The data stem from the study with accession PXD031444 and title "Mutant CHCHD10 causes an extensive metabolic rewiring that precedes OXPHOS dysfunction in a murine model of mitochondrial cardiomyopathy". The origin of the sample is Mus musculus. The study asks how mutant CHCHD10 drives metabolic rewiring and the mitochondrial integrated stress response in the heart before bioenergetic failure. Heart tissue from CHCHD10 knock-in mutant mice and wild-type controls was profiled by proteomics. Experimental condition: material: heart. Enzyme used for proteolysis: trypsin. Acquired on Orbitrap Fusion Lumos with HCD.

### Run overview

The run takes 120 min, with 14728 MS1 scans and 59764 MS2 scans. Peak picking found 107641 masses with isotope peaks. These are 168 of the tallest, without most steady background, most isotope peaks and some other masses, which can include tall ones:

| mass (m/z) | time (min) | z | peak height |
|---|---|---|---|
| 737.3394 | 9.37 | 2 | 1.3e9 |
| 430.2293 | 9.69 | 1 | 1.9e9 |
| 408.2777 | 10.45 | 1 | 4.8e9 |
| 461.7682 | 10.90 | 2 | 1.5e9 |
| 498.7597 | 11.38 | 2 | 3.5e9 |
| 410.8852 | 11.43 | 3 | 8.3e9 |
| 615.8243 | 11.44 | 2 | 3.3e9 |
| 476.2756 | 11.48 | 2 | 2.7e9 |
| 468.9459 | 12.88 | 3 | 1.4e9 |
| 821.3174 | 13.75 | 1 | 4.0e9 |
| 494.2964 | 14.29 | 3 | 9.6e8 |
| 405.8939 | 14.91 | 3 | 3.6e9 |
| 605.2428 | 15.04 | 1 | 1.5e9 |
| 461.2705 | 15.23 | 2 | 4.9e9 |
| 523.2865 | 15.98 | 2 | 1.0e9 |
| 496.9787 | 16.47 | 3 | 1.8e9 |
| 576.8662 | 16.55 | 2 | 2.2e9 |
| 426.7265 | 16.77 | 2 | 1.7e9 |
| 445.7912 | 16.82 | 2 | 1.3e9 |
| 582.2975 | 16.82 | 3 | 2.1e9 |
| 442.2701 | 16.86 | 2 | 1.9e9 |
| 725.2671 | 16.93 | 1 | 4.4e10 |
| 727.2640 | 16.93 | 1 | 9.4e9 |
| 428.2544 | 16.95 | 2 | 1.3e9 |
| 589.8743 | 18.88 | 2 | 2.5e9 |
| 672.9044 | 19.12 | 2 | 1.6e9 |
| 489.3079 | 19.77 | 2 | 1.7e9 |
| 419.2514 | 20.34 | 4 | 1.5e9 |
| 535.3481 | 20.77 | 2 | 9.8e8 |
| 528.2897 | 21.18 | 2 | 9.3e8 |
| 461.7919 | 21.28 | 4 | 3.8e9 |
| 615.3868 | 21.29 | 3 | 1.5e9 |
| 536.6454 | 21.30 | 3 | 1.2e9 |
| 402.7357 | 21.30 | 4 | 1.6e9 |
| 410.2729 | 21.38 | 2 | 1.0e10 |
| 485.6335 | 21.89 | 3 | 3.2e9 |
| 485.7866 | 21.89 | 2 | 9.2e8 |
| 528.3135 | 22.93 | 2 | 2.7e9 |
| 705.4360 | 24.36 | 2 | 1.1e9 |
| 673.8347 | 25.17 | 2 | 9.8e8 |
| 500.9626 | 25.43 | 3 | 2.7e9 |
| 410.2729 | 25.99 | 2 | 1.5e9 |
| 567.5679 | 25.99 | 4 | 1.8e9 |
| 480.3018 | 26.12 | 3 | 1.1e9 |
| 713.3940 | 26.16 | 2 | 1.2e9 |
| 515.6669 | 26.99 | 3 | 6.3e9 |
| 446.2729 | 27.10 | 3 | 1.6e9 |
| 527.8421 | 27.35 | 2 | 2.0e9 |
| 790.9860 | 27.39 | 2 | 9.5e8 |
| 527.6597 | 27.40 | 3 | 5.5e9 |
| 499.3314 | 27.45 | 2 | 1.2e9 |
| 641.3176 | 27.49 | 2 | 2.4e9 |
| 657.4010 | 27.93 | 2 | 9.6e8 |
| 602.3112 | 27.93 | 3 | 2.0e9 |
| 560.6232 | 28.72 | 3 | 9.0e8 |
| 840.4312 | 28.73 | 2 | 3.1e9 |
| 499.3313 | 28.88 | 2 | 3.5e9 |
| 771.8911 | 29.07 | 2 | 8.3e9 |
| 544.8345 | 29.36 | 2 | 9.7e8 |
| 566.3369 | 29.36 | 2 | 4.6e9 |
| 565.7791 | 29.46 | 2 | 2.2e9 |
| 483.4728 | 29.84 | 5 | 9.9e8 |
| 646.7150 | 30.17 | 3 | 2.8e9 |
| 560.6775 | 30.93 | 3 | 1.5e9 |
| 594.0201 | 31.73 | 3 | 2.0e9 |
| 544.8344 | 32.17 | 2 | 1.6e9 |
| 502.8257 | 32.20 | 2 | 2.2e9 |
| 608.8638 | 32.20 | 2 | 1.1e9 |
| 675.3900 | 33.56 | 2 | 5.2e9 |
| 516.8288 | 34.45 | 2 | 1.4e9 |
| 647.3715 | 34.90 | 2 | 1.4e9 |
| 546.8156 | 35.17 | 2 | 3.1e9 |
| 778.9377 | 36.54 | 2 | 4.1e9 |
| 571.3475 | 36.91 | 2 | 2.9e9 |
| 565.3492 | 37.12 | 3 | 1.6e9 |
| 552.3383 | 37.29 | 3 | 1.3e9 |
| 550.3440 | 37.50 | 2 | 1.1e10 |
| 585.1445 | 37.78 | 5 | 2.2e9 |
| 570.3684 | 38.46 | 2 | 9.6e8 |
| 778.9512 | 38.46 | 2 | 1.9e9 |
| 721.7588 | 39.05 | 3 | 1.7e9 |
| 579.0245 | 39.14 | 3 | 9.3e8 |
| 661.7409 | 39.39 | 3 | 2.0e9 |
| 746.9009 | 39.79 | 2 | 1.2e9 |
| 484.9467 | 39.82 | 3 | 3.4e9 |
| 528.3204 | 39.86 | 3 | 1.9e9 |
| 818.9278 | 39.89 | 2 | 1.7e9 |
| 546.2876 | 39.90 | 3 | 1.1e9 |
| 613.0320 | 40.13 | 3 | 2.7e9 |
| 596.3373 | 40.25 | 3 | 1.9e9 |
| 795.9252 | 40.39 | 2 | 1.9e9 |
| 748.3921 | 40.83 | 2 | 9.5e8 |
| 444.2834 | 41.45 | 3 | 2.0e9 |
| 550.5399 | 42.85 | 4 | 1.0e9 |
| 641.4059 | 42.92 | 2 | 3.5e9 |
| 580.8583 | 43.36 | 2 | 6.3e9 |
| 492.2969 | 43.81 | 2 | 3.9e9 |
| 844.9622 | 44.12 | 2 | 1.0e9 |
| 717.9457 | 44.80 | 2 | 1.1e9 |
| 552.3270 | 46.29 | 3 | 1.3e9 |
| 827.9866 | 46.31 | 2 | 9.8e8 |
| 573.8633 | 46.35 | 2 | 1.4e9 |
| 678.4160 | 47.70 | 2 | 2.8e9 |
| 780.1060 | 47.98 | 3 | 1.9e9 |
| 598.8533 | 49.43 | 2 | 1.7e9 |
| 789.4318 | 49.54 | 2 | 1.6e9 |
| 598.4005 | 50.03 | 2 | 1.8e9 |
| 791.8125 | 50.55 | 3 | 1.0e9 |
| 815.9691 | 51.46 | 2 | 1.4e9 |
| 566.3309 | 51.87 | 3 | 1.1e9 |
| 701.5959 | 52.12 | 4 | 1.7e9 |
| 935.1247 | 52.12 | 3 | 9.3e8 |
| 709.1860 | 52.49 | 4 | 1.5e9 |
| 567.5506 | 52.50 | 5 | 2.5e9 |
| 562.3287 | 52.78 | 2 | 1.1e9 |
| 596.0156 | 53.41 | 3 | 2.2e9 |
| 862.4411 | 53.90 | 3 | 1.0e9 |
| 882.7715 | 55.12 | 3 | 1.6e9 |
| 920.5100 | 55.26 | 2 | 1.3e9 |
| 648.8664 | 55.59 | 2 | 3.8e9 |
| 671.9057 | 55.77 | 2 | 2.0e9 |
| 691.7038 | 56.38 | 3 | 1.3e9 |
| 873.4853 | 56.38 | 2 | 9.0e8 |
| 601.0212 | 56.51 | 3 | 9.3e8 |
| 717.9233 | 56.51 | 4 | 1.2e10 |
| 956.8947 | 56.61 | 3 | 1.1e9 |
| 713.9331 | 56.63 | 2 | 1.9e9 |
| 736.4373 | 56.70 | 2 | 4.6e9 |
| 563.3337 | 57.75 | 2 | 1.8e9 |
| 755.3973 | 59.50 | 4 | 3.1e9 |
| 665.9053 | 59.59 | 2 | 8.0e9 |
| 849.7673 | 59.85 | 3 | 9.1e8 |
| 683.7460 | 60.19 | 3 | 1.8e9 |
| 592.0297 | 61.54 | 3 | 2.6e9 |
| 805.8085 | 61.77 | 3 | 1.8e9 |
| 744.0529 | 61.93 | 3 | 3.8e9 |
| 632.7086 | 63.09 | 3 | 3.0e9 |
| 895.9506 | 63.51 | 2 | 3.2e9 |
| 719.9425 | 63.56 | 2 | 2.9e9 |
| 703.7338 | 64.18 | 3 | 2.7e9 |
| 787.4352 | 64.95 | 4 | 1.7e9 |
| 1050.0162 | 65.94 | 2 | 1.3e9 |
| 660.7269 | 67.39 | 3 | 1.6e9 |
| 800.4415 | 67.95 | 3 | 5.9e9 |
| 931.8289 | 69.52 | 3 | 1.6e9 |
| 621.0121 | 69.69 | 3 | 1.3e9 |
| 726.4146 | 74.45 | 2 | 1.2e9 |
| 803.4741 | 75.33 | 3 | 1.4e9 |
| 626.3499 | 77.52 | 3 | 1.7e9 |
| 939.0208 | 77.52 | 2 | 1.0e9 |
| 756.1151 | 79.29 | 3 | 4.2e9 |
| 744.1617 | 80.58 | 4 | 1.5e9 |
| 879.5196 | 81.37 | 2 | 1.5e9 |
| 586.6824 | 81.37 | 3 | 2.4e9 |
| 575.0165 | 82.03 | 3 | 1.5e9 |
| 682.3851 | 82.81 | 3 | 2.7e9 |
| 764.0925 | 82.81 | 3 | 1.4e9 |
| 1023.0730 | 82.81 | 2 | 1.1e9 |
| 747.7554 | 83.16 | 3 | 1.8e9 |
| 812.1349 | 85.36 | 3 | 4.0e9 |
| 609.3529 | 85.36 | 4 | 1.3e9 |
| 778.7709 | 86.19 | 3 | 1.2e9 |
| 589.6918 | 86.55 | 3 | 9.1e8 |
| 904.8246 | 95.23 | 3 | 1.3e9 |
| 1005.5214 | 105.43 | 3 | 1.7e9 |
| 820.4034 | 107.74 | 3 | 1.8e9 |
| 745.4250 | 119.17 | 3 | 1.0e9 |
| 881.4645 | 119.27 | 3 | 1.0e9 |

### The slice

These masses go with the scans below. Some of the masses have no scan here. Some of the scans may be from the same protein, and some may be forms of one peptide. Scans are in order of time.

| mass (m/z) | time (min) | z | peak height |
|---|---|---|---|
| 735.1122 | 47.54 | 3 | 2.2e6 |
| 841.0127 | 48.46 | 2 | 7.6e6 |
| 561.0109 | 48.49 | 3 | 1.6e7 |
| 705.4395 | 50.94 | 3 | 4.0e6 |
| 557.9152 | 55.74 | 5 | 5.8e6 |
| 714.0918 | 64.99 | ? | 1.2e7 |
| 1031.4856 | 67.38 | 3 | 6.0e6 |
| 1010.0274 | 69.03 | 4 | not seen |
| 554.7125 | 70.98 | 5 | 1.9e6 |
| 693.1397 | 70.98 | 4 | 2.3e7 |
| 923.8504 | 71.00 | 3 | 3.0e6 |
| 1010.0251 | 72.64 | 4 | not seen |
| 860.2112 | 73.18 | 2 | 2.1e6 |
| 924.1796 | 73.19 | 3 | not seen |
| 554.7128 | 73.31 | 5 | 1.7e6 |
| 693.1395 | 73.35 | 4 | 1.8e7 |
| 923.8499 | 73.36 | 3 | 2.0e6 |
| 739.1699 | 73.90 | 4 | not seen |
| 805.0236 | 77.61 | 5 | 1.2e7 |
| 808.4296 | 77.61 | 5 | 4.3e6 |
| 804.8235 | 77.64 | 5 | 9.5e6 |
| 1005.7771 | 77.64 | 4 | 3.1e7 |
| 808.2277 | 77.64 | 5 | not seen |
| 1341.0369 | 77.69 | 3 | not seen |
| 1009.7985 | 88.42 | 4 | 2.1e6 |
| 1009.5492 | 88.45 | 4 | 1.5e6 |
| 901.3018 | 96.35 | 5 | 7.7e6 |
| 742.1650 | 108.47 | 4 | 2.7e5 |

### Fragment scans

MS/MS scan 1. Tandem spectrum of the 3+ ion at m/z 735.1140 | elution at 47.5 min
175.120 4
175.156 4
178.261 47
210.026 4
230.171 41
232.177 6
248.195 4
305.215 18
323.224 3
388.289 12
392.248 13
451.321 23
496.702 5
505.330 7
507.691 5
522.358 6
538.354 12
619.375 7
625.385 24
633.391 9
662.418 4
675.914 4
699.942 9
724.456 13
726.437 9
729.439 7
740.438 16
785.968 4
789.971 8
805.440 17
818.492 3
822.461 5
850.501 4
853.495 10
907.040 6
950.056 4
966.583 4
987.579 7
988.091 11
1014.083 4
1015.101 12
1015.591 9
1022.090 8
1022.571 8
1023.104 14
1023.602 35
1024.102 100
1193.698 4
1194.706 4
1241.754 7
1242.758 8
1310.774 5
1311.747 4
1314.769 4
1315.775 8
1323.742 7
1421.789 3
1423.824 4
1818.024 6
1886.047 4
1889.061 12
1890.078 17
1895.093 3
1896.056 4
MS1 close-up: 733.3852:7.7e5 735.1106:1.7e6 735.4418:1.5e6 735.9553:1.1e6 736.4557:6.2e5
Candidates:
#1 (+304.21)-SLQGDK(+304.21)LEVSSK(+304.21) (prob. 0.90)
Protein: Transforming growth factor-beta-induced protein ig-h3 (Tgfbi, P82198)
Marked peaks: 305.215: intact tag; 392.248: b(1); 451.321: y(1); 505.330: b(2); 538.354: y(2); 619.375: b(6) 2+; 625.385: y(3); 633.391: b(3); 675.914: b(7) 2+; 699.942: y(7) 2+; 724.456: y(4); 729.439: parent-NH3 3+; 740.438: b(8) 2+; 785.968: y(9) 2+; 789.971: b(9) 2+; 805.440: b(5); 853.495: y(5); 966.583: y(6)

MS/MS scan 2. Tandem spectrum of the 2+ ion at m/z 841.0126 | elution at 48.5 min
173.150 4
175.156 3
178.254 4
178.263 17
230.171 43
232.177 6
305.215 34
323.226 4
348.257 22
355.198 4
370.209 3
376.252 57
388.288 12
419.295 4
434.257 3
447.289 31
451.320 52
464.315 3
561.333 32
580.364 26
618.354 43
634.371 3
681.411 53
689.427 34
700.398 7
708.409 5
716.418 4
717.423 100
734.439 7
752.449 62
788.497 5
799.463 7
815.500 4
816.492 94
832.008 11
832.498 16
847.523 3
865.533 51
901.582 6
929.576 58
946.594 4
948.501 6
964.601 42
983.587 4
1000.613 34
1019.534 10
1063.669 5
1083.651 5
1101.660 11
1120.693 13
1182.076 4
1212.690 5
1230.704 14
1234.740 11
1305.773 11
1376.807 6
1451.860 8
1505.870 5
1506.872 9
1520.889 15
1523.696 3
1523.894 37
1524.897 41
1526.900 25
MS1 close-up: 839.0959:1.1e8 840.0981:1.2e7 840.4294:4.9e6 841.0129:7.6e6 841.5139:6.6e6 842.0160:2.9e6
Candidates:
#1 (+304.21)-AANGVVLATEK(+304.21) (prob. 0.99)
Protein: Proteasome subunit alpha type-2 (Psma2, P49722)
Marked peaks: 305.215: intact tag; 348.257: a(1); 370.209: internal NGVV; 376.252: b(1); 419.295: a(2); 447.289: b(2); 451.320: y(1); 561.333: b(3); 580.364: y(2); 618.354: b(4); 681.411: y(3); 689.427: a(5); 700.398: b(5)-NH3; 717.423: b(5); 734.439: y(4)-H2O; 752.449: y(4); 788.497: a(6); 799.463: b(6)-NH3; 816.492: b(6); 832.008: parent-H2O 2+; 832.498: parent-NH3 2+; 847.523: y(5)-H2O; 865.533: y(5); 901.582: a(7); 929.576: b(7); 946.594: y(6)-H2O; 964.601: y(6); 983.587: b(8)-NH3; 1000.613: b(8); 1063.669: y(7); 1083.651: b(9)-H2O; 1101.660: b(9); 1120.693: y(8); 1212.690: b(10)-H2O; 1230.704: b(10); 1234.740: y(9); 1305.773: y(10)

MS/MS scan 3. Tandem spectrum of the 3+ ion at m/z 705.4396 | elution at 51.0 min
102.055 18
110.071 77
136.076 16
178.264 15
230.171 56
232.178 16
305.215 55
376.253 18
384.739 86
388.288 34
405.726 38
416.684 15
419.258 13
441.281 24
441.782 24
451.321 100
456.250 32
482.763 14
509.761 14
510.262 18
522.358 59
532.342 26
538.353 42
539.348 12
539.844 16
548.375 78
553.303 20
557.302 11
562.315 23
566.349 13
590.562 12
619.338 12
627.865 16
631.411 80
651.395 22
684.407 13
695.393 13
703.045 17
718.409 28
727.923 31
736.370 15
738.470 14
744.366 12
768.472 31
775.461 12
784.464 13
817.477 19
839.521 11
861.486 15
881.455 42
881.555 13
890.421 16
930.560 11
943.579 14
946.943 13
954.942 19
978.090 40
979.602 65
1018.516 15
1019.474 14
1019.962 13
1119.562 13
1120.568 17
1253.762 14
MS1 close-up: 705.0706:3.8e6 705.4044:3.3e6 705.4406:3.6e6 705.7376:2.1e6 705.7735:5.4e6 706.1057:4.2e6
Candidates:
#1 (+304.21)-AAN(+0.98)GVVLATEK(+304.21)K(+304.21) (prob. 0.80)
Protein: Proteasome subunit alpha type-2 (Psma2, P49722), if the peptide is right
Marked peaks: 102.055: imm. E; 305.215: intact tag; 376.253: b(1); 451.321: y(1); 562.315: b(3); 619.338: b(4); 718.409: b(5); 817.477: b(6); 930.560: b(7)

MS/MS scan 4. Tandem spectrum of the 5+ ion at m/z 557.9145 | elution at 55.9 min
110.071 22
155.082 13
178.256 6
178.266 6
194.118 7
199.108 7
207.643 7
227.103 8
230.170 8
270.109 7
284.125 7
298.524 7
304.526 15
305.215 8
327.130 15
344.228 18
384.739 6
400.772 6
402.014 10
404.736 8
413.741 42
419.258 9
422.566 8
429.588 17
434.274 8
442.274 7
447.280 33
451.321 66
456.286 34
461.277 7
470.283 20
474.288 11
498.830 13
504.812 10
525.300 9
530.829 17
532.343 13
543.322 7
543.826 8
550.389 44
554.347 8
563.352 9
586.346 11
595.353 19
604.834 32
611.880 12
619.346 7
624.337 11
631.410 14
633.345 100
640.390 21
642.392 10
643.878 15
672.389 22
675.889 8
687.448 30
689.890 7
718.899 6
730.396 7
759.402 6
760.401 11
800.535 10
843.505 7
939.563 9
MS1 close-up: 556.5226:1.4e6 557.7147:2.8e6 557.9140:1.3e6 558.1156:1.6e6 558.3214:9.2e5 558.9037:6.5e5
Candidates:
#1 (+304.21)-HTVTM(+15.99)IPGDGIGPELM(+15.99)LHVK(+304.21) (prob. 0.99)
Protein: Isocitrate dehydrogenase [NAD] subunit gamma 1, mitochondrial (Idh3g, P70404)
Marked peaks: 110.071: imm. H; 270.109: internal PGD; 284.125: internal GPE; 305.215: intact tag; 327.130: internal PGDG; 344.228: y(3) 2+; 400.772: y(4) 2+; 429.588: y(8) 3+; 442.274: b(1); 451.321: y(1); 474.288: y(5) 2+; 498.830: y(6)-CH4SO 2+; 530.829: y(6) 2+; 543.322: b(2); 550.389: y(2); 563.352: y(7)-CH4SO 2+; 586.346: y(7)-H2O 2+; 595.353: y(7) 2+; 611.880: y(8)-CH4SO 2+; 640.390: y(9)-CH4SO 2+; 642.392: b(3); 643.878: y(8) 2+; 672.389: y(9) 2+; 687.448: y(3); 800.535: y(4); 939.563: b(6)-CH4SO

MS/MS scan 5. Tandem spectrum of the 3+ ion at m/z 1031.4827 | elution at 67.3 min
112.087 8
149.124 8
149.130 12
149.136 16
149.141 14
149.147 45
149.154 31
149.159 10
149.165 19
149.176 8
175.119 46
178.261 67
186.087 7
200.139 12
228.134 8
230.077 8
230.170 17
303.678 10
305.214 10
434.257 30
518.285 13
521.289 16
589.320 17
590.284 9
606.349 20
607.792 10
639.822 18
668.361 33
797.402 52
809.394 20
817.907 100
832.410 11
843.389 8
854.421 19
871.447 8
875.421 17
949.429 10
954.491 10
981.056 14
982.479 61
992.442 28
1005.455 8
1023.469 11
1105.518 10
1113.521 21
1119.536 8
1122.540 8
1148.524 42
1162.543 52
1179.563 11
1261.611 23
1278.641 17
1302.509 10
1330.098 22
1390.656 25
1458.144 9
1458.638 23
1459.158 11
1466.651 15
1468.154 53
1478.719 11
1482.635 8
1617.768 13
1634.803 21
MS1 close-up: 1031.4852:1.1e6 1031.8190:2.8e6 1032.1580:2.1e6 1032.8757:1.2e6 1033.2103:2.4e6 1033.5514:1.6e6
Candidates:
#1 (+304.21)-ESFEGQMTEDNIEVGIC(+57.02)NEAGFRR (prob. 0.99)
Protein: Proteasome subunit alpha type-2 (Psma2, P49722)
Marked peaks: 112.087: imm. R-NH3; 175.119: y(1); 186.087: internal GQ; 200.139: internal NI-CO; 228.134: internal NI; 230.077: internal DN; 303.678: y(5) 2+; 305.214: intact tag; 434.257: b(1); 518.285: y(4)-NH3; 521.289: b(2); 589.320: y(5)-NH3; 590.284: y(10) 2+; 606.349: y(5); 639.822: y(11) 2+; 668.361: b(3); 797.402: b(4); 809.394: y(14)-NH3 2+; 817.907: y(14) 2+; 832.410: y(7)-NH3; 854.421: b(5); 875.421: y(15) 2+; 954.491: a(6); 982.479: b(6); 992.442: y(8)-NH3; 1105.518: y(9)-NH3; 1113.521: b(7); 1122.540: y(9); 1148.524: y(20) 2+; 1162.543: y(10)-NH3; 1179.563: y(10); 1261.611: y(11)-NH3; 1278.641: y(11); 1330.098: y(23) 2+; 1390.656: y(12)-NH3; 1458.638: b(10); 1617.768: y(14)-NH3; 1634.803: y(14)

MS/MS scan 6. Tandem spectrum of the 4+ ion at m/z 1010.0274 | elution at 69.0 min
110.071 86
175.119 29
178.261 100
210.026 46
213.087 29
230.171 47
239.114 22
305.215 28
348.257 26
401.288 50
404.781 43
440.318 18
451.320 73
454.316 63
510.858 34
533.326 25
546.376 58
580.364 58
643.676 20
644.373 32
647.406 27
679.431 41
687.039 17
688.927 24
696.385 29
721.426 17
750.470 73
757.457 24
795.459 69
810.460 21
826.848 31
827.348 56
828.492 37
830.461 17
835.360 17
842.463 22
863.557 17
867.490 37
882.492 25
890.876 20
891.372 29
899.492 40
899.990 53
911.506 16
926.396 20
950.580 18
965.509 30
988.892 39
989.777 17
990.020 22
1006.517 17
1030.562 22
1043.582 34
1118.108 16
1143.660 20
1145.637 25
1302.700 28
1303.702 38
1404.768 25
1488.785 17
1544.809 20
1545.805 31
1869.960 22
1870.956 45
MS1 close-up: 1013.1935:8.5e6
Candidates:
#1 (+304.21)-K(+304.21)AVLASM(+15.99)DNENMHTPDIGGQGTTSQAIQDIIR as its M+1 isotope (prob. 0.85)
Protein: Isocitrate dehydrogenase [NAD] subunit gamma 1, mitochondrial (Idh3g, P70404)
Marked peaks: 110.071: imm. H; 175.119: y(1); 305.215: intact tag; 401.288: y(3); 404.781: b(2) 2+; 454.316: b(3) 2+; 510.858: b(4) 2+; 546.376: b(5) 2+; 644.373: y(5); 757.457: y(6); 828.492: y(7); 842.463: b(10) 2+; 899.492: b(11) 2+; 899.990: b(11) 2+ iso1; 1043.582: y(9); 1302.700: y(12); 1303.702: y(12) iso1; 1544.809: y(15); 1545.805: y(15) iso1; 1869.960: y(18); 1870.956: y(18) iso1

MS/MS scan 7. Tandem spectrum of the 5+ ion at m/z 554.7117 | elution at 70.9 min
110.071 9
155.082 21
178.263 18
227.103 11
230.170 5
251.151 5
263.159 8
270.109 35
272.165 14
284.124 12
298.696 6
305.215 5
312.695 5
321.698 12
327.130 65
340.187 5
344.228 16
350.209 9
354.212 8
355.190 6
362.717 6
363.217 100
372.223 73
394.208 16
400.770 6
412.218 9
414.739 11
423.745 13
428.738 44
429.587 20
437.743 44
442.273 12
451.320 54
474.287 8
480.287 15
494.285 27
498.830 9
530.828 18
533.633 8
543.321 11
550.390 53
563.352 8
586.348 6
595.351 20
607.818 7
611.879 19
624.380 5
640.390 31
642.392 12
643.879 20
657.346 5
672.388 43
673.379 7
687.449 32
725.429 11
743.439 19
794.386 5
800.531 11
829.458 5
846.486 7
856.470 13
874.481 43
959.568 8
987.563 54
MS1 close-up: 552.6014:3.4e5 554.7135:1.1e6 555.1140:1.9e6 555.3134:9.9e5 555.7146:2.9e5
Relative to scan 4, this peptide measures about 16.01 Da lighter. Recurring here: that scan's y(4), y(4) 2+, y(5) 2+, y(6) 2+, y(7) 2+, y(8) 2+, y(8) 3+ and y(9) 2+.
Candidates:
#1 (+304.21)-HTVTMIPGDGIGPELM(+15.99)LHVK(+304.21) (prob. 0.99)
Protein: Isocitrate dehydrogenase [NAD] subunit gamma 1, mitochondrial (Idh3g, P70404)
Marked peaks: 110.071: imm. H; 155.082: internal PG; 227.103: internal PE; 251.151: internal LH; 263.159: b(2)-H2O 2+; 270.109: internal PGD; 272.165: b(2) 2+; 284.124: internal GPE; 305.215: intact tag; 312.695: b(3)-H2O 2+; 321.698: b(3) 2+; 327.130: internal PGDG; 340.187: internal PEL; 344.228: y(3) 2+; 363.217: b(4)-H2O 2+; 372.223: b(4) 2+; 400.770: y(4) 2+; 428.738: b(5)-H2O 2+; 429.587: y(8) 3+; 437.743: b(5) 2+; 442.273: b(1); 451.320: y(1); 474.287: y(5) 2+; 494.285: b(6) 2+; 498.830: y(6)-CH4SO 2+; 530.828: y(6) 2+; 543.321: b(2); 550.390: y(2); 563.352: y(7)-CH4SO 2+; 586.348: y(7)-H2O 2+; 595.351: y(7) 2+; 611.879: y(8)-CH4SO 2+; 624.380: b(3)-H2O; 640.390: y(9)-CH4SO 2+; 642.392: b(3); 643.879: y(8) 2+; 657.346: b(10) 2+; 672.388: y(9) 2+; 687.449: y(3); 725.429: b(4)-H2O; 743.439: b(4); 800.531: y(4); 846.486: a(5); 856.470: b(5)-H2O; 874.481: b(5); 959.568: a(6); 987.563: b(6)

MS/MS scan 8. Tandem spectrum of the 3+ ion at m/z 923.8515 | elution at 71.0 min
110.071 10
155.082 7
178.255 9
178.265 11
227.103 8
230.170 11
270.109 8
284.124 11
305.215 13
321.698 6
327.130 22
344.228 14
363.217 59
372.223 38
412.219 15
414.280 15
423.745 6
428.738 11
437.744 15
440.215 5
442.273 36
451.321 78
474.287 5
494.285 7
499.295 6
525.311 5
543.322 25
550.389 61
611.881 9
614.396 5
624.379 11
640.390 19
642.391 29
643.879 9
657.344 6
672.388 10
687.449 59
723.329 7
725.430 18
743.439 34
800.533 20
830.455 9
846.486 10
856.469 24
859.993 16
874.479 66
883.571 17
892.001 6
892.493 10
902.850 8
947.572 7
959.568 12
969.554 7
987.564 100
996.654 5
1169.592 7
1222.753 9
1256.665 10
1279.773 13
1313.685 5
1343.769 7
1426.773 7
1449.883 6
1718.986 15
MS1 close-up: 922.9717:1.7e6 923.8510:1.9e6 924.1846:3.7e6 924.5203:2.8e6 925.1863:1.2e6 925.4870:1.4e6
Same neutral mass as scan 7, in a different charge state and at about the same time. The peaks in common include scan 7's y(1), y(2), y(3), y(3) 2+, y(4), y(5) 2+, y(8) 2+ and y(9) 2+.
Candidates:
#1 (+304.21)-HTVTMIPGDGIGPELM(+15.99)LHVK(+304.21) (prob. 0.99)
Protein: Isocitrate dehydrogenase [NAD] subunit gamma 1, mitochondrial (Idh3g, P70404)
Marked peaks: 110.071: imm. H; 155.082: internal PG; 227.103: internal PE; 270.109: internal PGD; 284.124: internal GPE; 305.215: intact tag; 321.698: b(3) 2+; 327.130: internal PGDG; 344.228: y(3) 2+; 363.217: b(4)-H2O 2+; 372.223: b(4) 2+; 414.280: a(1); 428.738: b(5)-H2O 2+; 437.744: b(5) 2+; 440.215: internal PGDGI; 442.273: b(1); 451.321: y(1); 474.287: y(5) 2+; 494.285: b(6) 2+; 525.311: b(2)-H2O; 543.322: b(2); 550.389: y(2); 611.881: y(8)-CH4SO 2+; 614.396: a(3); 624.379: b(3)-H2O; 640.390: y(9)-CH4SO 2+; 642.391: b(3); 643.879: y(8) 2+; 657.344: b(10) 2+; 672.388: y(9) 2+; 687.449: y(3); 725.430: b(4)-H2O; 743.439: b(4); 800.533: y(4); 846.486: a(5); 856.469: b(5)-H2O; 874.479: b(5); 883.571: y(5)-CH4SO; 947.572: y(5); 959.568: a(6); 969.554: b(6)-H2O; 987.564: b(6); 996.654: y(6)-CH4SO; 1222.753: y(8)-CH4SO; 1256.665: b(9); 1279.773: y(9)-CH4SO; 1313.685: b(10); 1343.769: y(9); 1426.773: b(11); 1449.883: y(11)-CH4SO; 1718.986: y(14)-CH4SO

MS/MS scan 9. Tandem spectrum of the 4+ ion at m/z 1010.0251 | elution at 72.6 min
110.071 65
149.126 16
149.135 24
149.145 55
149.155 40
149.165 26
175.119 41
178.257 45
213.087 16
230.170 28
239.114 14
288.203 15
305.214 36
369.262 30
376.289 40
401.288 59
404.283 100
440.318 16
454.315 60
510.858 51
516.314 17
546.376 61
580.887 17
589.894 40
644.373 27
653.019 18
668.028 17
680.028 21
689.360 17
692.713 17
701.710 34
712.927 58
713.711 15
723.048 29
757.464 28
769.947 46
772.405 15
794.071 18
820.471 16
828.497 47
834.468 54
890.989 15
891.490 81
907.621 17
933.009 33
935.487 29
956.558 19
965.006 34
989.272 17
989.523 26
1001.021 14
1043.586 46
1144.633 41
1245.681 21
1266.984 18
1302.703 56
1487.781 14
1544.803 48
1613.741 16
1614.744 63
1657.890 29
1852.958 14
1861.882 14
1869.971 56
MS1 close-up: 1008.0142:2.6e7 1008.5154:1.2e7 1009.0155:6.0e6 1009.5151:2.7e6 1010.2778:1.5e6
Candidates:
#1 (+304.21)-K(+304.21)AVLASMDNENM(+15.99)HTPDIGGQGTTSQAIQDIIR as its M+1 isotope (prob. 0.95)
Protein: Isocitrate dehydrogenase [NAD] subunit gamma 1, mitochondrial (Idh3g, P70404)
Marked peaks: 110.071: imm. H; 175.119: y(1); 213.087: internal PD; 239.114: internal HT; 288.203: y(2); 305.214: intact tag; 369.262: b(1) 2+; 401.288: y(3); 454.315: b(3) 2+; 510.858: b(4) 2+; 516.314: y(4); 546.376: b(5) 2+; 580.887: b(6)-H2O 2+; 589.894: b(6) 2+; 644.373: y(5); 689.360: b(13) 3+; 712.927: b(8) 2+; 723.048: b(14) 3+; 757.464: y(6); 769.947: b(9) 2+; 828.497: y(7); 834.468: b(10) 2+; 891.490: b(11) 2+; 907.621: b(3); 935.487: y(18) 2+; 956.558: y(8); 965.006: b(12) 2+; 1043.586: y(9); 1144.633: y(10); 1245.681: y(11); 1302.703: y(12); 1487.781: y(14); 1544.803: y(15); 1657.890: y(16); 1852.958: y(18)-NH3; 1869.971: y(18)

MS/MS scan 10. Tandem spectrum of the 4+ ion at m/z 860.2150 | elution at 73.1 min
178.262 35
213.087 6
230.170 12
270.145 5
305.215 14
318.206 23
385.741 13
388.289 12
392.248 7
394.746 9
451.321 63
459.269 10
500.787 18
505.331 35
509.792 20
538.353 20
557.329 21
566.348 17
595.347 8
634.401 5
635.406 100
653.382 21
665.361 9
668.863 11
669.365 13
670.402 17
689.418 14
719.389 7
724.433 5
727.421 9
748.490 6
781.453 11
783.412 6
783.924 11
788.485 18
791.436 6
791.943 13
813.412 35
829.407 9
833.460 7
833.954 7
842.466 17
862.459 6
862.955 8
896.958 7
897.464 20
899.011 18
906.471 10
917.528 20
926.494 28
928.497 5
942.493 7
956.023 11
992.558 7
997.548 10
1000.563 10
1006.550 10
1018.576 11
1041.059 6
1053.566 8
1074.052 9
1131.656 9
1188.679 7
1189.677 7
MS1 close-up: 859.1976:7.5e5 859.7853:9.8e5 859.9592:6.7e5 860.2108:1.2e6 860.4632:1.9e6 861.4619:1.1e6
Candidates:
#1 (+304.21)-SRQDLFAVDTQTGSVTSLTAGGSAGSWK(+304.21) as its M+2 isotope (prob. 0.90)
Protein: Acylamino-acid-releasing enzyme (Apeh, Q8R146)
Marked peaks: 305.215: intact tag; 392.248: b(1); 451.321: y(1); 668.863: b(9) 2+; 669.365: b(9) 2+ iso1; 719.389: b(10) 2+; 724.433: y(3); 781.453: y(4); 783.412: b(11) 2+; 791.436: b(4); 862.459: b(13) 2+; 862.955: b(13) 2+ iso1; 896.958: b(14)-H2O 2+; 897.464: b(14)-NH3 2+; 1053.566: y(8)

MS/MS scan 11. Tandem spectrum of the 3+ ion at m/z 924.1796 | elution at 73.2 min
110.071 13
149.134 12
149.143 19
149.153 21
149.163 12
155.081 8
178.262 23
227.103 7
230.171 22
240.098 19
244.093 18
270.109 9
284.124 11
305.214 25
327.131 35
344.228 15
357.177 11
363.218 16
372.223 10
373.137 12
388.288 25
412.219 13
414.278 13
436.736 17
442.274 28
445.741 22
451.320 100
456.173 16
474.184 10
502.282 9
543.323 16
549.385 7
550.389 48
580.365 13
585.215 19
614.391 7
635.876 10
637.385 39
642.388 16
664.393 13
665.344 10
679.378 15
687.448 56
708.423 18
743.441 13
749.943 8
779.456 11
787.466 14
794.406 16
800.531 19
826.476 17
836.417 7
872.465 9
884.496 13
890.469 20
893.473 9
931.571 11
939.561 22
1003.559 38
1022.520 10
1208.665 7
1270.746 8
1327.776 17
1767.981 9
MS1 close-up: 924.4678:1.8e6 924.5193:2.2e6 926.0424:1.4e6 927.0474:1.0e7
Candidates:
#1 (+304.21)-HTVTM(+15.99)IPGDGIGPELMLHVK(+304.21) as its M+1 isotope (prob. 0.99)
Protein: Isocitrate dehydrogenase [NAD] subunit gamma 1, mitochondrial (Idh3g, P70404)
Marked peaks: 110.071: imm. H; 155.081: internal PG; 227.103: internal PE; 270.109: internal PGD; 284.124: internal GPE; 305.214: intact tag; 327.131: internal PGDG; 344.228: y(3) 2+; 363.218: b(4)-H2O 2+; 372.223: b(4) 2+; 414.278: a(1); 436.736: b(5)-H2O 2+; 442.274: b(1); 445.741: b(5) 2+; 451.320: y(1); 502.282: b(6) 2+; 543.323: b(2); 550.389: y(2); 614.391: a(3); 635.876: y(8) 2+; 642.388: b(3); 664.393: y(9) 2+; 665.344: b(10) 2+; 687.448: y(3); 743.441: b(4); 800.531: y(4); 826.476: b(5)-CH4SO; 872.465: b(5)-H2O; 890.469: b(5); 931.571: y(5); 939.561: b(6)-CH4SO; 1003.559: b(6); 1208.665: b(9)-CH4SO; 1270.746: y(8); 1327.776: y(9)

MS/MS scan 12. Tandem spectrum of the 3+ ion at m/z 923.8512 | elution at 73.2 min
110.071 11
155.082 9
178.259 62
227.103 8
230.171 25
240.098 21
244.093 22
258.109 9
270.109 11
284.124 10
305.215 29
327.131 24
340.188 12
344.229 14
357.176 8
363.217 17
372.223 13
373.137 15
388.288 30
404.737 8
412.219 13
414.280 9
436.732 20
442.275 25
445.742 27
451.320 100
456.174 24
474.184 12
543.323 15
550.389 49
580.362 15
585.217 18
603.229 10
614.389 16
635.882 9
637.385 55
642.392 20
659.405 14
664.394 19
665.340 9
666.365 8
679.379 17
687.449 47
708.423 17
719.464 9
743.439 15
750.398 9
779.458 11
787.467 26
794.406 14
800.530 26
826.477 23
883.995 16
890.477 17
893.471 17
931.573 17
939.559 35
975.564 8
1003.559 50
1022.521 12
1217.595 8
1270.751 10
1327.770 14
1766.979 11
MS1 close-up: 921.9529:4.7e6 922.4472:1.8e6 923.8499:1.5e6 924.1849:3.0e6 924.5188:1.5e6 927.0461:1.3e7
Same precursor as scan 8, but 2 min later. A modification may sit on another residue here, which would move the fragments between the two sites. The peaks in common include that scan's b(3), b(4), b(4) 2+, y(1), y(2), y(3), y(3) 2+ and y(4).
Candidates:
#1 (+304.21)-HTVTM(+15.99)IPGDGIGPELMLHVK(+304.21) (prob. 0.99)
Protein: Isocitrate dehydrogenase [NAD] subunit gamma 1, mitochondrial (Idh3g, P70404)
Marked peaks: 110.071: imm. H; 155.082: internal PG; 227.103: internal PE; 270.109: internal PGD; 284.124: internal GPE; 305.215: intact tag; 327.131: internal PGDG; 340.188: internal PEL; 344.229: y(3) 2+; 363.217: b(4)-H2O 2+; 372.223: b(4) 2+; 414.280: a(1); 436.732: b(5)-H2O 2+; 442.275: b(1); 445.742: b(5) 2+; 451.320: y(1); 543.323: b(2); 550.389: y(2); 614.389: a(3); 635.882: y(8) 2+; 642.392: b(3); 664.394: y(9) 2+; 665.340: b(10) 2+; 687.449: y(3); 743.439: b(4); 750.398: b(12) 2+; 800.530: y(4); 826.477: b(5)-CH4SO; 883.995: y(14) 2+; 890.477: b(5); 931.573: y(5); 939.559: b(6)-CH4SO; 975.564: a(6); 1003.559: b(6); 1270.751: y(8); 1327.770: y(9); 1766.979: y(14)

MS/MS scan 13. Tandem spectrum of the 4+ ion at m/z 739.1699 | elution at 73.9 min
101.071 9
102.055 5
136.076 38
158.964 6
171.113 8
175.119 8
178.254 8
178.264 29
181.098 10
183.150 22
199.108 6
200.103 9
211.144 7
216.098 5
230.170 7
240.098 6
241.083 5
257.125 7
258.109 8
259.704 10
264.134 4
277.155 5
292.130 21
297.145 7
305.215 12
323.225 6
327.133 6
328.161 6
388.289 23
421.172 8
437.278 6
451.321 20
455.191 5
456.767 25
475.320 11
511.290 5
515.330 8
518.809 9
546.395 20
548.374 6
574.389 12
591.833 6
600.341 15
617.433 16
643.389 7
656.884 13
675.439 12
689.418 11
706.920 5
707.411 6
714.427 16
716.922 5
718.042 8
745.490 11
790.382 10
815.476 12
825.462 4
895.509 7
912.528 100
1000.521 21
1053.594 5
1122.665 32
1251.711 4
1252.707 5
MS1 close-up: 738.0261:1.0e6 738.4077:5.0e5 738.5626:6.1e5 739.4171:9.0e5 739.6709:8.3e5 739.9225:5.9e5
Candidates:
#1 K(+304.21)LAQQYYLVYQEPIPTAQLVQR (prob. 0.95)
Protein: Proteasome subunit alpha type-2 (Psma2, P49722)
Marked peaks: 101.071: imm. Q; 102.055: imm. E; 136.076: imm. Y; 171.113: internal PT-CO; 175.119: y(1); 181.098: internal PT-H2O; 183.150: internal PI-CO; 199.108: internal PT; 200.103: internal AQ; 211.144: internal PI; 240.098: internal QE-H2O; 257.125: internal QQ; 258.109: internal QE; 264.134: internal QY-CO; 277.155: internal YL; 292.130: internal QY; 305.215: intact tag; 327.133: internal YY; 328.161: internal AQQ; 421.172: internal YQE; 437.278: b(5) 2+; 455.191: internal QYY; 456.767: y(8) 2+; 511.290: internal PTAQL; 515.330: y(4); 518.809: b(6) 2+; 546.395: b(2); 591.833: b(7)-NH3 2+; 600.341: b(7) 2+; 617.433: b(3); 643.389: y(5); 656.884: b(8) 2+; 714.427: y(6); 745.490: b(4); 815.476: y(7); 895.509: y(8)-NH3; 912.528: y(8); 1122.665: y(10); 1251.711: y(11); 1252.707: y(11) iso1

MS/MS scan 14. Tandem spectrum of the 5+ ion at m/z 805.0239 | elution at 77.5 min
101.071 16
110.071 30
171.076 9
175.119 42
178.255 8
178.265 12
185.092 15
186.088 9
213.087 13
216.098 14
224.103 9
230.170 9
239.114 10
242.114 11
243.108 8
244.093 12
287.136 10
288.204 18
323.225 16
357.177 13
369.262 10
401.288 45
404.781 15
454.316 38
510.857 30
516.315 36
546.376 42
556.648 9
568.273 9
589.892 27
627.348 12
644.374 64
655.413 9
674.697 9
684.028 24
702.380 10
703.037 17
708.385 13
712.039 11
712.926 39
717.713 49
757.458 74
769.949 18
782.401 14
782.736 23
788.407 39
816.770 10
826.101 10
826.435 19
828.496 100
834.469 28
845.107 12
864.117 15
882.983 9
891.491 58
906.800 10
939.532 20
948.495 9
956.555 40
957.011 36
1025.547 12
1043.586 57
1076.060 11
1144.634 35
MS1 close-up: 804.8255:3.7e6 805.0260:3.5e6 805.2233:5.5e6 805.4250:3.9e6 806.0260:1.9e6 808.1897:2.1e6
Candidates:
#1 (+304.21)-K(+304.21)AVLASMDNENMHTPDIGGQGTTSQAIQDIIR as its M+1 isotope (prob. 0.98)
Protein: Isocitrate dehydrogenase [NAD] subunit gamma 1, mitochondrial (Idh3g, P70404)
Marked peaks: 101.071: imm. Q; 110.071: imm. H; 175.119: y(1); 185.092: internal PD-CO; 186.088: internal GQ; 213.087: internal PD; 216.098: internal SQ; 239.114: internal HT; 243.108: internal GGQ; 244.093: internal NE; 287.136: internal QGT; 288.204: y(2); 357.177: internal IQD; 369.262: b(1) 2+; 401.288: y(3); 404.781: b(2) 2+; 454.316: b(3) 2+; 510.857: b(4) 2+; 516.315: y(4); 546.376: b(5) 2+; 568.273: internal PDIGGQ; 589.892: b(6) 2+; 627.348: y(5)-NH3; 644.374: y(5); 655.413: b(7) 2+; 684.028: b(13) 3+; 712.926: b(8) 2+; 717.713: b(14) 3+; 757.458: y(6); 769.949: b(9) 2+; 788.407: b(16) 3+; 826.101: b(17) 3+; 826.435: b(17) 3+ iso1; 828.496: y(7); 834.469: b(10) 2+; 845.107: b(18) 3+; 864.117: b(19) 3+; 882.983: b(11)-NH3 2+; 891.491: b(11) 2+; 906.800: b(20) 3+; 939.532: y(8)-NH3; 948.495: b(12)-NH3 2+; 956.555: y(8); 957.011: b(12) 2+; 1025.547: b(13) 2+; 1043.586: y(9); 1076.060: b(14) 2+; 1144.634: y(10)

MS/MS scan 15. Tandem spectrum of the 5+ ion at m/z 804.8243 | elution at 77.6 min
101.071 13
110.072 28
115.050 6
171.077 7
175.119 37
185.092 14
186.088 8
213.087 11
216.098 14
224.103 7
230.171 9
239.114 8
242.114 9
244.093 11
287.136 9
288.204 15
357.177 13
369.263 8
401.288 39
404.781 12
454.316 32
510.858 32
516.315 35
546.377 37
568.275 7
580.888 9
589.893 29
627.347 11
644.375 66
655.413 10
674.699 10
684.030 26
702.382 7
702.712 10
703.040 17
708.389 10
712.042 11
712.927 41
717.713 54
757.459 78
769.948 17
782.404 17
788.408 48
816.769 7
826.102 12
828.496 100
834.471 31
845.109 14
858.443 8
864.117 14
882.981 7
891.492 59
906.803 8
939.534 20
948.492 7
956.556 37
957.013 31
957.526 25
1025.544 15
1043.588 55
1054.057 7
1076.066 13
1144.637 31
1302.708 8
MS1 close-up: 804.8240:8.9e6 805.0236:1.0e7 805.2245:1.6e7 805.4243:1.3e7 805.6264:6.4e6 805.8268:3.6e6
Candidates:
#1 (+304.21)-K(+304.21)AVLASMDNENMHTPDIGGQGTTSQAIQDIIR (prob. 0.99)
Protein: Isocitrate dehydrogenase [NAD] subunit gamma 1, mitochondrial (Idh3g, P70404)
Marked peaks: 101.071: imm. Q; 110.072: imm. H; 115.050: internal GG; 175.119: y(1); 185.092: internal PD-CO; 186.088: internal GQ; 213.087: internal PD; 216.098: internal SQ; 239.114: internal HT; 244.093: internal NE; 287.136: internal QGT; 288.204: y(2); 357.177: internal IQD; 369.263: b(1) 2+; 401.288: y(3); 404.781: b(2) 2+; 454.316: b(3) 2+; 510.858: b(4) 2+; 516.315: y(4); 546.377: b(5) 2+; 568.275: internal PDIGGQ; 580.888: b(6)-H2O 2+; 589.893: b(6) 2+; 627.347: y(5)-NH3; 644.375: y(5); 655.413: b(7) 2+; 684.030: b(13) 3+; 712.927: b(8) 2+; 717.713: b(14) 3+; 757.459: y(6); 769.948: b(9) 2+; 788.408: b(16) 3+; 826.102: b(17) 3+; 828.496: y(7); 834.471: b(10) 2+; 845.109: b(18) 3+; 864.117: b(19) 3+; 882.981: b(11)-NH3 2+; 891.492: b(11) 2+; 906.803: b(20) 3+; 939.534: y(8)-NH3; 948.492: b(12)-NH3 2+; 956.556: y(8); 957.013: b(12) 2+; 1025.544: b(13) 2+; 1043.588: y(9); 1076.066: b(14) 2+; 1144.637: y(10); 1302.708: y(12)

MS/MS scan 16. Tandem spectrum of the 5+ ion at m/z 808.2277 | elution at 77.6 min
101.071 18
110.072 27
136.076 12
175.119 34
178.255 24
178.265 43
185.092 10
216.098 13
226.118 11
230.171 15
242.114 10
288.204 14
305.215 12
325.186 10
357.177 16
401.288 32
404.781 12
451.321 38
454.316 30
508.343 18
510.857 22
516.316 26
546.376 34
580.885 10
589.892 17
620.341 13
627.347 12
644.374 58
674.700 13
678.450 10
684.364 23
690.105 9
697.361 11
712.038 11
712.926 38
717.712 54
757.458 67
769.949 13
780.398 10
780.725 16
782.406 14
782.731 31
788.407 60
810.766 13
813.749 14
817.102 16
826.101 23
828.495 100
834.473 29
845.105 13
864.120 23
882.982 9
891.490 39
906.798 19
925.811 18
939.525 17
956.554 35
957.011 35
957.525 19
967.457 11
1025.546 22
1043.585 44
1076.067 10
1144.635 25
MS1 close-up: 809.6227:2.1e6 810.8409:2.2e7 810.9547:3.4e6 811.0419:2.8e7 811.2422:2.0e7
Candidates:
#1 (+304.21)-K(+304.21)AVLASMDNENMHTP(+15.99)DIGGQGTTSQAIQDIIR as its M+1 isotope (prob. 0.85)
Protein: Isocitrate dehydrogenase [NAD] subunit gamma 1, mitochondrial (Idh3g, P70404)
Marked peaks: 101.071: imm. Q; 110.072: imm. H; 175.119: y(1); 216.098: internal SQ; 288.204: y(2); 305.215: intact tag; 357.177: internal IQD; 401.288: y(3); 404.781: b(2) 2+; 454.316: b(3) 2+; 510.857: b(4) 2+; 516.316: y(4); 546.376: b(5) 2+; 580.885: b(6)-H2O 2+; 589.892: b(6) 2+; 627.347: y(5)-NH3; 644.374: y(5); 712.926: b(8) 2+; 717.712: b(14) 3+; 757.458: y(6); 769.949: b(9) 2+; 828.495: y(7); 834.473: b(10) 2+; 882.982: b(11)-NH3 2+; 891.490: b(11) 2+; 939.525: y(8)-NH3; 956.554: y(8); 957.011: b(12) 2+; 1025.546: b(13) 2+; 1043.585: y(9); 1076.067: b(14) 2+; 1144.635: y(10)

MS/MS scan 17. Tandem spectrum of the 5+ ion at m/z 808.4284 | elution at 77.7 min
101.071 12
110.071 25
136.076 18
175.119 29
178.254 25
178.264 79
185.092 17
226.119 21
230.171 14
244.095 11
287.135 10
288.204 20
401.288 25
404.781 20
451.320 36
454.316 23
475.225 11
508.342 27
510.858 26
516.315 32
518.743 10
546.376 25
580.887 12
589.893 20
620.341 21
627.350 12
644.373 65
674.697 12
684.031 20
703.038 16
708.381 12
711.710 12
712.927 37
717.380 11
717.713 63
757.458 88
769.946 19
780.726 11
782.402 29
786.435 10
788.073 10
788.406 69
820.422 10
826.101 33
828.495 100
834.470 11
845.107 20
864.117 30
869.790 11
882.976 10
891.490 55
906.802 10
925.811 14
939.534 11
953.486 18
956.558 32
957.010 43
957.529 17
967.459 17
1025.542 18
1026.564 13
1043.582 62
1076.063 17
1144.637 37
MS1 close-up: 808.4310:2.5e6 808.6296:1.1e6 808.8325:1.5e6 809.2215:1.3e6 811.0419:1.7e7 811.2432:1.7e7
Candidates:
#1 (+304.21)-K(+304.21)AVLASMDNENMHTP(+15.99)DIGGQGTTSQAIQDIIR as its M+2 isotope (prob. 0.85)
Protein: Isocitrate dehydrogenase [NAD] subunit gamma 1, mitochondrial (Idh3g, P70404)
Marked peaks: 101.071: imm. Q; 110.071: imm. H; 175.119: y(1); 244.095: internal NE; 287.135: internal QGT; 288.204: y(2); 401.288: y(3); 404.781: b(2) 2+; 454.316: b(3) 2+; 510.858: b(4) 2+; 516.315: y(4); 546.376: b(5) 2+; 580.887: b(6)-H2O 2+; 589.893: b(6) 2+; 627.350: y(5)-NH3; 644.373: y(5); 684.031: b(13) 3+; 712.927: b(8) 2+; 717.713: b(14) 3+; 757.458: y(6); 769.946: b(9) 2+; 828.495: y(7); 834.470: b(10) 2+; 882.976: b(11)-NH3 2+; 891.490: b(11) 2+; 939.534: y(8)-NH3; 956.558: y(8); 957.010: b(12) 2+; 1025.542: b(13) 2+; 1026.564: y(9)-NH3; 1043.582: y(9); 1076.063: b(14) 2+; 1144.637: y(10)

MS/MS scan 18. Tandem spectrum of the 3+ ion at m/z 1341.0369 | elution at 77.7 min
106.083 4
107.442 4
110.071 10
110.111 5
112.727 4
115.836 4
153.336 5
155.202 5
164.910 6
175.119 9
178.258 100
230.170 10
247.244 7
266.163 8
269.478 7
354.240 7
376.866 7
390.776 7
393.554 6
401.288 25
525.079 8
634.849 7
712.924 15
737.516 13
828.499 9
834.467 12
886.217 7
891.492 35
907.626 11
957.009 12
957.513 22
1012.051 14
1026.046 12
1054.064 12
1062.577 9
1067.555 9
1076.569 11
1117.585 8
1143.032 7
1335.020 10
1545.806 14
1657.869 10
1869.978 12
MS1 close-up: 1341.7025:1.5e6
Candidates:
#1 (+304.21)-K(+304.21)AVLASMDNENMHTPDIGGQGTTSQAIQDIIR as its M+1 isotope (prob. 0.90)
Protein: Isocitrate dehydrogenase [NAD] subunit gamma 1, mitochondrial (Idh3g, P70404)
Marked peaks: 110.071: imm. H; 175.119: y(1); 401.288: y(3); 712.924: b(8) 2+; 737.516: b(1); 828.499: y(7); 834.467: b(10) 2+; 891.492: b(11) 2+; 907.626: b(3); 957.009: b(12) 2+; 957.513: b(12) 2+ iso1; 1067.555: b(14)-NH3 2+; 1335.020: parent-NH3 3+; 1869.978: y(18)

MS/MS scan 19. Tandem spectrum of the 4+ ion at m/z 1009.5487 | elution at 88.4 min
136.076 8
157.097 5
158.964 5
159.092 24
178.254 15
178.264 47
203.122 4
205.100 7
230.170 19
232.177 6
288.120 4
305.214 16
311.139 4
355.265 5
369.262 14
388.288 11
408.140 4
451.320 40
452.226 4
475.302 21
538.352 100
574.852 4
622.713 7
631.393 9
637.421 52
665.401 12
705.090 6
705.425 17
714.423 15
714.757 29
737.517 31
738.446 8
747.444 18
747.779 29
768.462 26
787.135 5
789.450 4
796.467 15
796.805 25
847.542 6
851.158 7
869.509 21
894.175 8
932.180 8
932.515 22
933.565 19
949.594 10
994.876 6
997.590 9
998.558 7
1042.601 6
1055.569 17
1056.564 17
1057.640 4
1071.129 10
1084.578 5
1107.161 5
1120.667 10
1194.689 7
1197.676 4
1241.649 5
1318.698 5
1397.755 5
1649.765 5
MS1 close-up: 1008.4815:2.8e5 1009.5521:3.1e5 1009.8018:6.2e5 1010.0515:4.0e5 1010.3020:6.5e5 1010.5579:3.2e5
Candidates:
#1 (+304.21)-K(+304.21)PDQAIK(+304.21)GDQFVFYEDWGETMVSK(+304.21) (prob. 0.99)
Protein: Acylamino-acid-releasing enzyme (Apeh, Q8R146)
Marked peaks: 136.076: imm. Y; 159.092: imm. W; 288.120: internal GET; 305.214: intact tag; 311.139: internal FY; 369.262: b(1) 2+; 408.140: internal YED; 451.320: y(1); 475.302: b(3) 2+; 538.352: y(2); 574.852: b(5) 2+; 622.713: b(9) 3+; 631.393: b(6) 2+; 637.421: y(3); 665.401: b(10) 3+; 714.423: b(11) 3+; 714.757: b(11) 3+ iso1; 737.517: b(1); 747.444: b(12) 3+; 747.779: b(12) 3+ iso1; 768.462: y(4); 796.467: b(13) 3+; 796.805: b(13) 3+ iso1; 847.542: b(7) 2+; 869.509: y(5); 932.180: b(16) 3+; 932.515: b(16) 3+ iso1; 933.565: b(9) 2+; 949.594: b(3); 997.590: b(10) 2+; 998.558: y(6); 1055.569: y(7); 1056.564: y(7) iso1; 1071.129: b(11) 2+; 1120.667: b(12) 2+; 1241.649: y(8); 1397.755: b(16) 2+

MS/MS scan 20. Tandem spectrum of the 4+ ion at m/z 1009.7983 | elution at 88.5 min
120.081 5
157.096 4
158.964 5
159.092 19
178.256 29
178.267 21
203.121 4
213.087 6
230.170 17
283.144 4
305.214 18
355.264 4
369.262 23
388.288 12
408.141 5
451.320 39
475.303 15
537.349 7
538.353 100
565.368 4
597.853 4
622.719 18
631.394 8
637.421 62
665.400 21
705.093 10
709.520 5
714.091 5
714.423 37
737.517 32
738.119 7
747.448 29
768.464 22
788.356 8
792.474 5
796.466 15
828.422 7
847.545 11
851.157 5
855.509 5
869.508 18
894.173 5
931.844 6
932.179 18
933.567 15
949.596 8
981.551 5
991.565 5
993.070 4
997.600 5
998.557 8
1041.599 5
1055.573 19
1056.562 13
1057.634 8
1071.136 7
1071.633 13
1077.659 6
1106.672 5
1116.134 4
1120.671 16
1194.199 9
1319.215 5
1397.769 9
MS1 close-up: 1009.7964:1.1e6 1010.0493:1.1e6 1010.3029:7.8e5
Candidates:
#1 (+304.21)-K(+304.21)PDQAIK(+304.21)GDQFVFYEDWGETMVSK(+304.21) as its M+1 isotope (prob. 0.99)
Protein: Acylamino-acid-releasing enzyme (Apeh, Q8R146)
Marked peaks: 120.081: imm. F; 159.092: imm. W; 213.087: internal PD; 305.214: intact tag; 369.262: b(1) 2+; 408.141: internal YED; 451.320: y(1); 475.303: b(3) 2+; 538.353: y(2); 565.368: b(7) 3+; 622.719: b(9) 3+; 631.394: b(6) 2+; 637.421: y(3); 665.400: b(10) 3+; 709.520: a(1); 714.423: b(11) 3+; 737.517: b(1); 747.448: b(12) 3+; 768.464: y(4); 796.466: b(13) 3+; 847.545: b(7) 2+; 869.508: y(5); 932.179: b(16) 3+; 933.567: b(9) 2+; 949.596: b(3); 997.600: b(10) 2+; 998.557: y(6); 1055.573: y(7); 1071.136: b(11) 2+; 1071.633: b(11) 2+ iso1; 1077.659: b(4); 1120.671: b(12) 2+; 1194.199: b(13) 2+; 1397.769: b(16) 2+

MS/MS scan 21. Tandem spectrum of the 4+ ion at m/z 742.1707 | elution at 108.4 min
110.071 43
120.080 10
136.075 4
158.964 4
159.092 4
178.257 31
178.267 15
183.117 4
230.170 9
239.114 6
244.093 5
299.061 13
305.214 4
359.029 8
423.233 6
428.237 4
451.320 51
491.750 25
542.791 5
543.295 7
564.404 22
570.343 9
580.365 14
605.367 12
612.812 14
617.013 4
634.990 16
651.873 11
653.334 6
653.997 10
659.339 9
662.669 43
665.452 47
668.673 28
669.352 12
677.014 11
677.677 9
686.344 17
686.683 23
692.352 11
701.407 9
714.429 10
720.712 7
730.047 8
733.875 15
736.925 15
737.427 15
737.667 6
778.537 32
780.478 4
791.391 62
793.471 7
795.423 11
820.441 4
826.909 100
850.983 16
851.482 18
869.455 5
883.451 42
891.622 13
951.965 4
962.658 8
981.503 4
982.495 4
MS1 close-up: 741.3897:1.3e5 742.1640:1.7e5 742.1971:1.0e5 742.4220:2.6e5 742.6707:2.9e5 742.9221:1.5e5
Candidates:
#1 (+304.21)-RYNEDLELEDAIHTAILTLK(+304.21) (prob. 0.99)
Protein: Proteasome subunit alpha type-2 (Psma2, P49722)
Marked peaks: 110.071: imm. H; 136.075: imm. Y; 239.114: internal HT; 244.093: internal NE; 305.214: intact tag; 423.233: internal AIHT; 451.320: y(1); 491.750: b(5) 2+; 564.404: y(2); 612.812: b(7) 2+; 634.990: b(13) 3+; 665.452: y(3); 668.673: b(14) 3+; 669.352: b(8) 2+; 692.352: b(15) 3+; 730.047: b(16) 3+; 733.875: b(9) 2+; 737.667: parent-H2O 4+; 778.537: y(4); 791.391: b(10) 2+; 826.909: b(11) 2+; 883.451: b(12) 2+; 891.622: y(5); 962.658: y(6); 982.495: b(5)

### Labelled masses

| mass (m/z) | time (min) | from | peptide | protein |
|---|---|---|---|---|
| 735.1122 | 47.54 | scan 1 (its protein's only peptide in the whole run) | (+304.21)-SLQGDK(+304.21)LEVSSK(+304.21) | Tgfbi (rests on one peptide) |
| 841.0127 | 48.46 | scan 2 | (+304.21)-AANGVVLATEK(+304.21) | Psma2 |
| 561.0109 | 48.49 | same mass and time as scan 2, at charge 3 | (+304.21)-AANGVVLATEK(+304.21) | Psma2 |
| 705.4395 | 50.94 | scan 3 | (+304.21)-AAN(+0.98)GVVLATEK(+304.21)K(+304.21) (uncertain) | Psma2, if the peptide is right |
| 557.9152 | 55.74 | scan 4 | (+304.21)-HTVTM(+15.99)IPGDGIGPELM(+15.99)LHVK(+304.21) | Idh3g |
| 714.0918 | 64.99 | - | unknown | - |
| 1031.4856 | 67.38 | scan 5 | (+304.21)-ESFEGQMTEDNIEVGIC(+57.02)NEAGFRR | Psma2 |
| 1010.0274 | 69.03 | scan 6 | (+304.21)-K(+304.21)AVLASM(+15.99)DNENMHTPDIGGQGTTSQAIQDIIR as its M+1 isotope | Idh3g |
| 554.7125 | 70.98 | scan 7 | (+304.21)-HTVTMIPGDGIGPELM(+15.99)LHVK(+304.21) | Idh3g |
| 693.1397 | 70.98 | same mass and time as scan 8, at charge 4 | (+304.21)-HTVTMIPGDGIGPELM(+15.99)LHVK(+304.21) | Idh3g |
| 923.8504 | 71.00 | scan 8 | (+304.21)-HTVTMIPGDGIGPELM(+15.99)LHVK(+304.21) | Idh3g |
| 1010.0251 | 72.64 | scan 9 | (+304.21)-K(+304.21)AVLASMDNENM(+15.99)HTPDIGGQGTTSQAIQDIIR as its M+1 isotope | Idh3g |
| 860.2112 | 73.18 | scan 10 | (+304.21)-SRQDLFAVDTQTGSVTSLTAGGSAGSWK(+304.21) as its M+2 isotope | Apeh |
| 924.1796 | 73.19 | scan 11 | (+304.21)-HTVTM(+15.99)IPGDGIGPELMLHVK(+304.21) as its M+1 isotope | Idh3g |
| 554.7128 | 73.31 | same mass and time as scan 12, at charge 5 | (+304.21)-HTVTM(+15.99)IPGDGIGPELMLHVK(+304.21) | Idh3g |
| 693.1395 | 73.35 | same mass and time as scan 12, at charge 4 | (+304.21)-HTVTM(+15.99)IPGDGIGPELMLHVK(+304.21) | Idh3g |
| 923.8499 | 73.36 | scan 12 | (+304.21)-HTVTM(+15.99)IPGDGIGPELMLHVK(+304.21) | Idh3g |
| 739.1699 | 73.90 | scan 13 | K(+304.21)LAQQYYLVYQEPIPTAQLVQR | Psma2 |
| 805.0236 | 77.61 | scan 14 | (+304.21)-K(+304.21)AVLASMDNENMHTPDIGGQGTTSQAIQDIIR as its M+1 isotope | Idh3g |
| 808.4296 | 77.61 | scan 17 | (+304.21)-K(+304.21)AVLASMDNENMHTP(+15.99)DIGGQGTTSQAIQDIIR as its M+2 isotope | Idh3g |
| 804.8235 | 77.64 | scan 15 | (+304.21)-K(+304.21)AVLASMDNENMHTPDIGGQGTTSQAIQDIIR | Idh3g |
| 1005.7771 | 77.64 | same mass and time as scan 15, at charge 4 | (+304.21)-K(+304.21)AVLASMDNENMHTPDIGGQGTTSQAIQDIIR | Idh3g |
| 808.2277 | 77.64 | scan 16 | (+304.21)-K(+304.21)AVLASMDNENMHTP(+15.99)DIGGQGTTSQAIQDIIR as its M+1 isotope | Idh3g |
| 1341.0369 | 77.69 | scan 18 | (+304.21)-K(+304.21)AVLASMDNENMHTPDIGGQGTTSQAIQDIIR as its M+1 isotope | Idh3g |
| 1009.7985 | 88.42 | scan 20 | (+304.21)-K(+304.21)PDQAIK(+304.21)GDQFVFYEDWGETMVSK(+304.21) as its M+1 isotope | Apeh |
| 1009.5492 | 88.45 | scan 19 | (+304.21)-K(+304.21)PDQAIK(+304.21)GDQFVFYEDWGETMVSK(+304.21) | Apeh |
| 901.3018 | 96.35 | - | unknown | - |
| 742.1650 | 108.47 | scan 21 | (+304.21)-RYNEDLELEDAIHTAILTLK(+304.21) | Psma2 |

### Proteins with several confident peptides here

- Scans 2, 5, 13 and 21: 4 peptides of Proteasome subunit alpha type-2 (Psma2, P49722). These scans cover residues 40-50, 92-113 and 177-220 of its 234 residues. Scan 3 may belong here too.
- Scans 4, 6, 7, 8, 9, 11, 12, 14, 15, 16, 17 and 18: 2 peptides of Isocitrate dehydrogenase [NAD] subunit gamma 1, mitochondrial (Idh3g, P70404). These scans cover residues 55-74 and 350-381 of its 393 residues.
- Scans 10, 19 and 20: 2 peptides of Acylamino-acid-releasing enzyme (Apeh, Q8R146). These scans cover residues 196-219 and 384-411 of its 732 residues.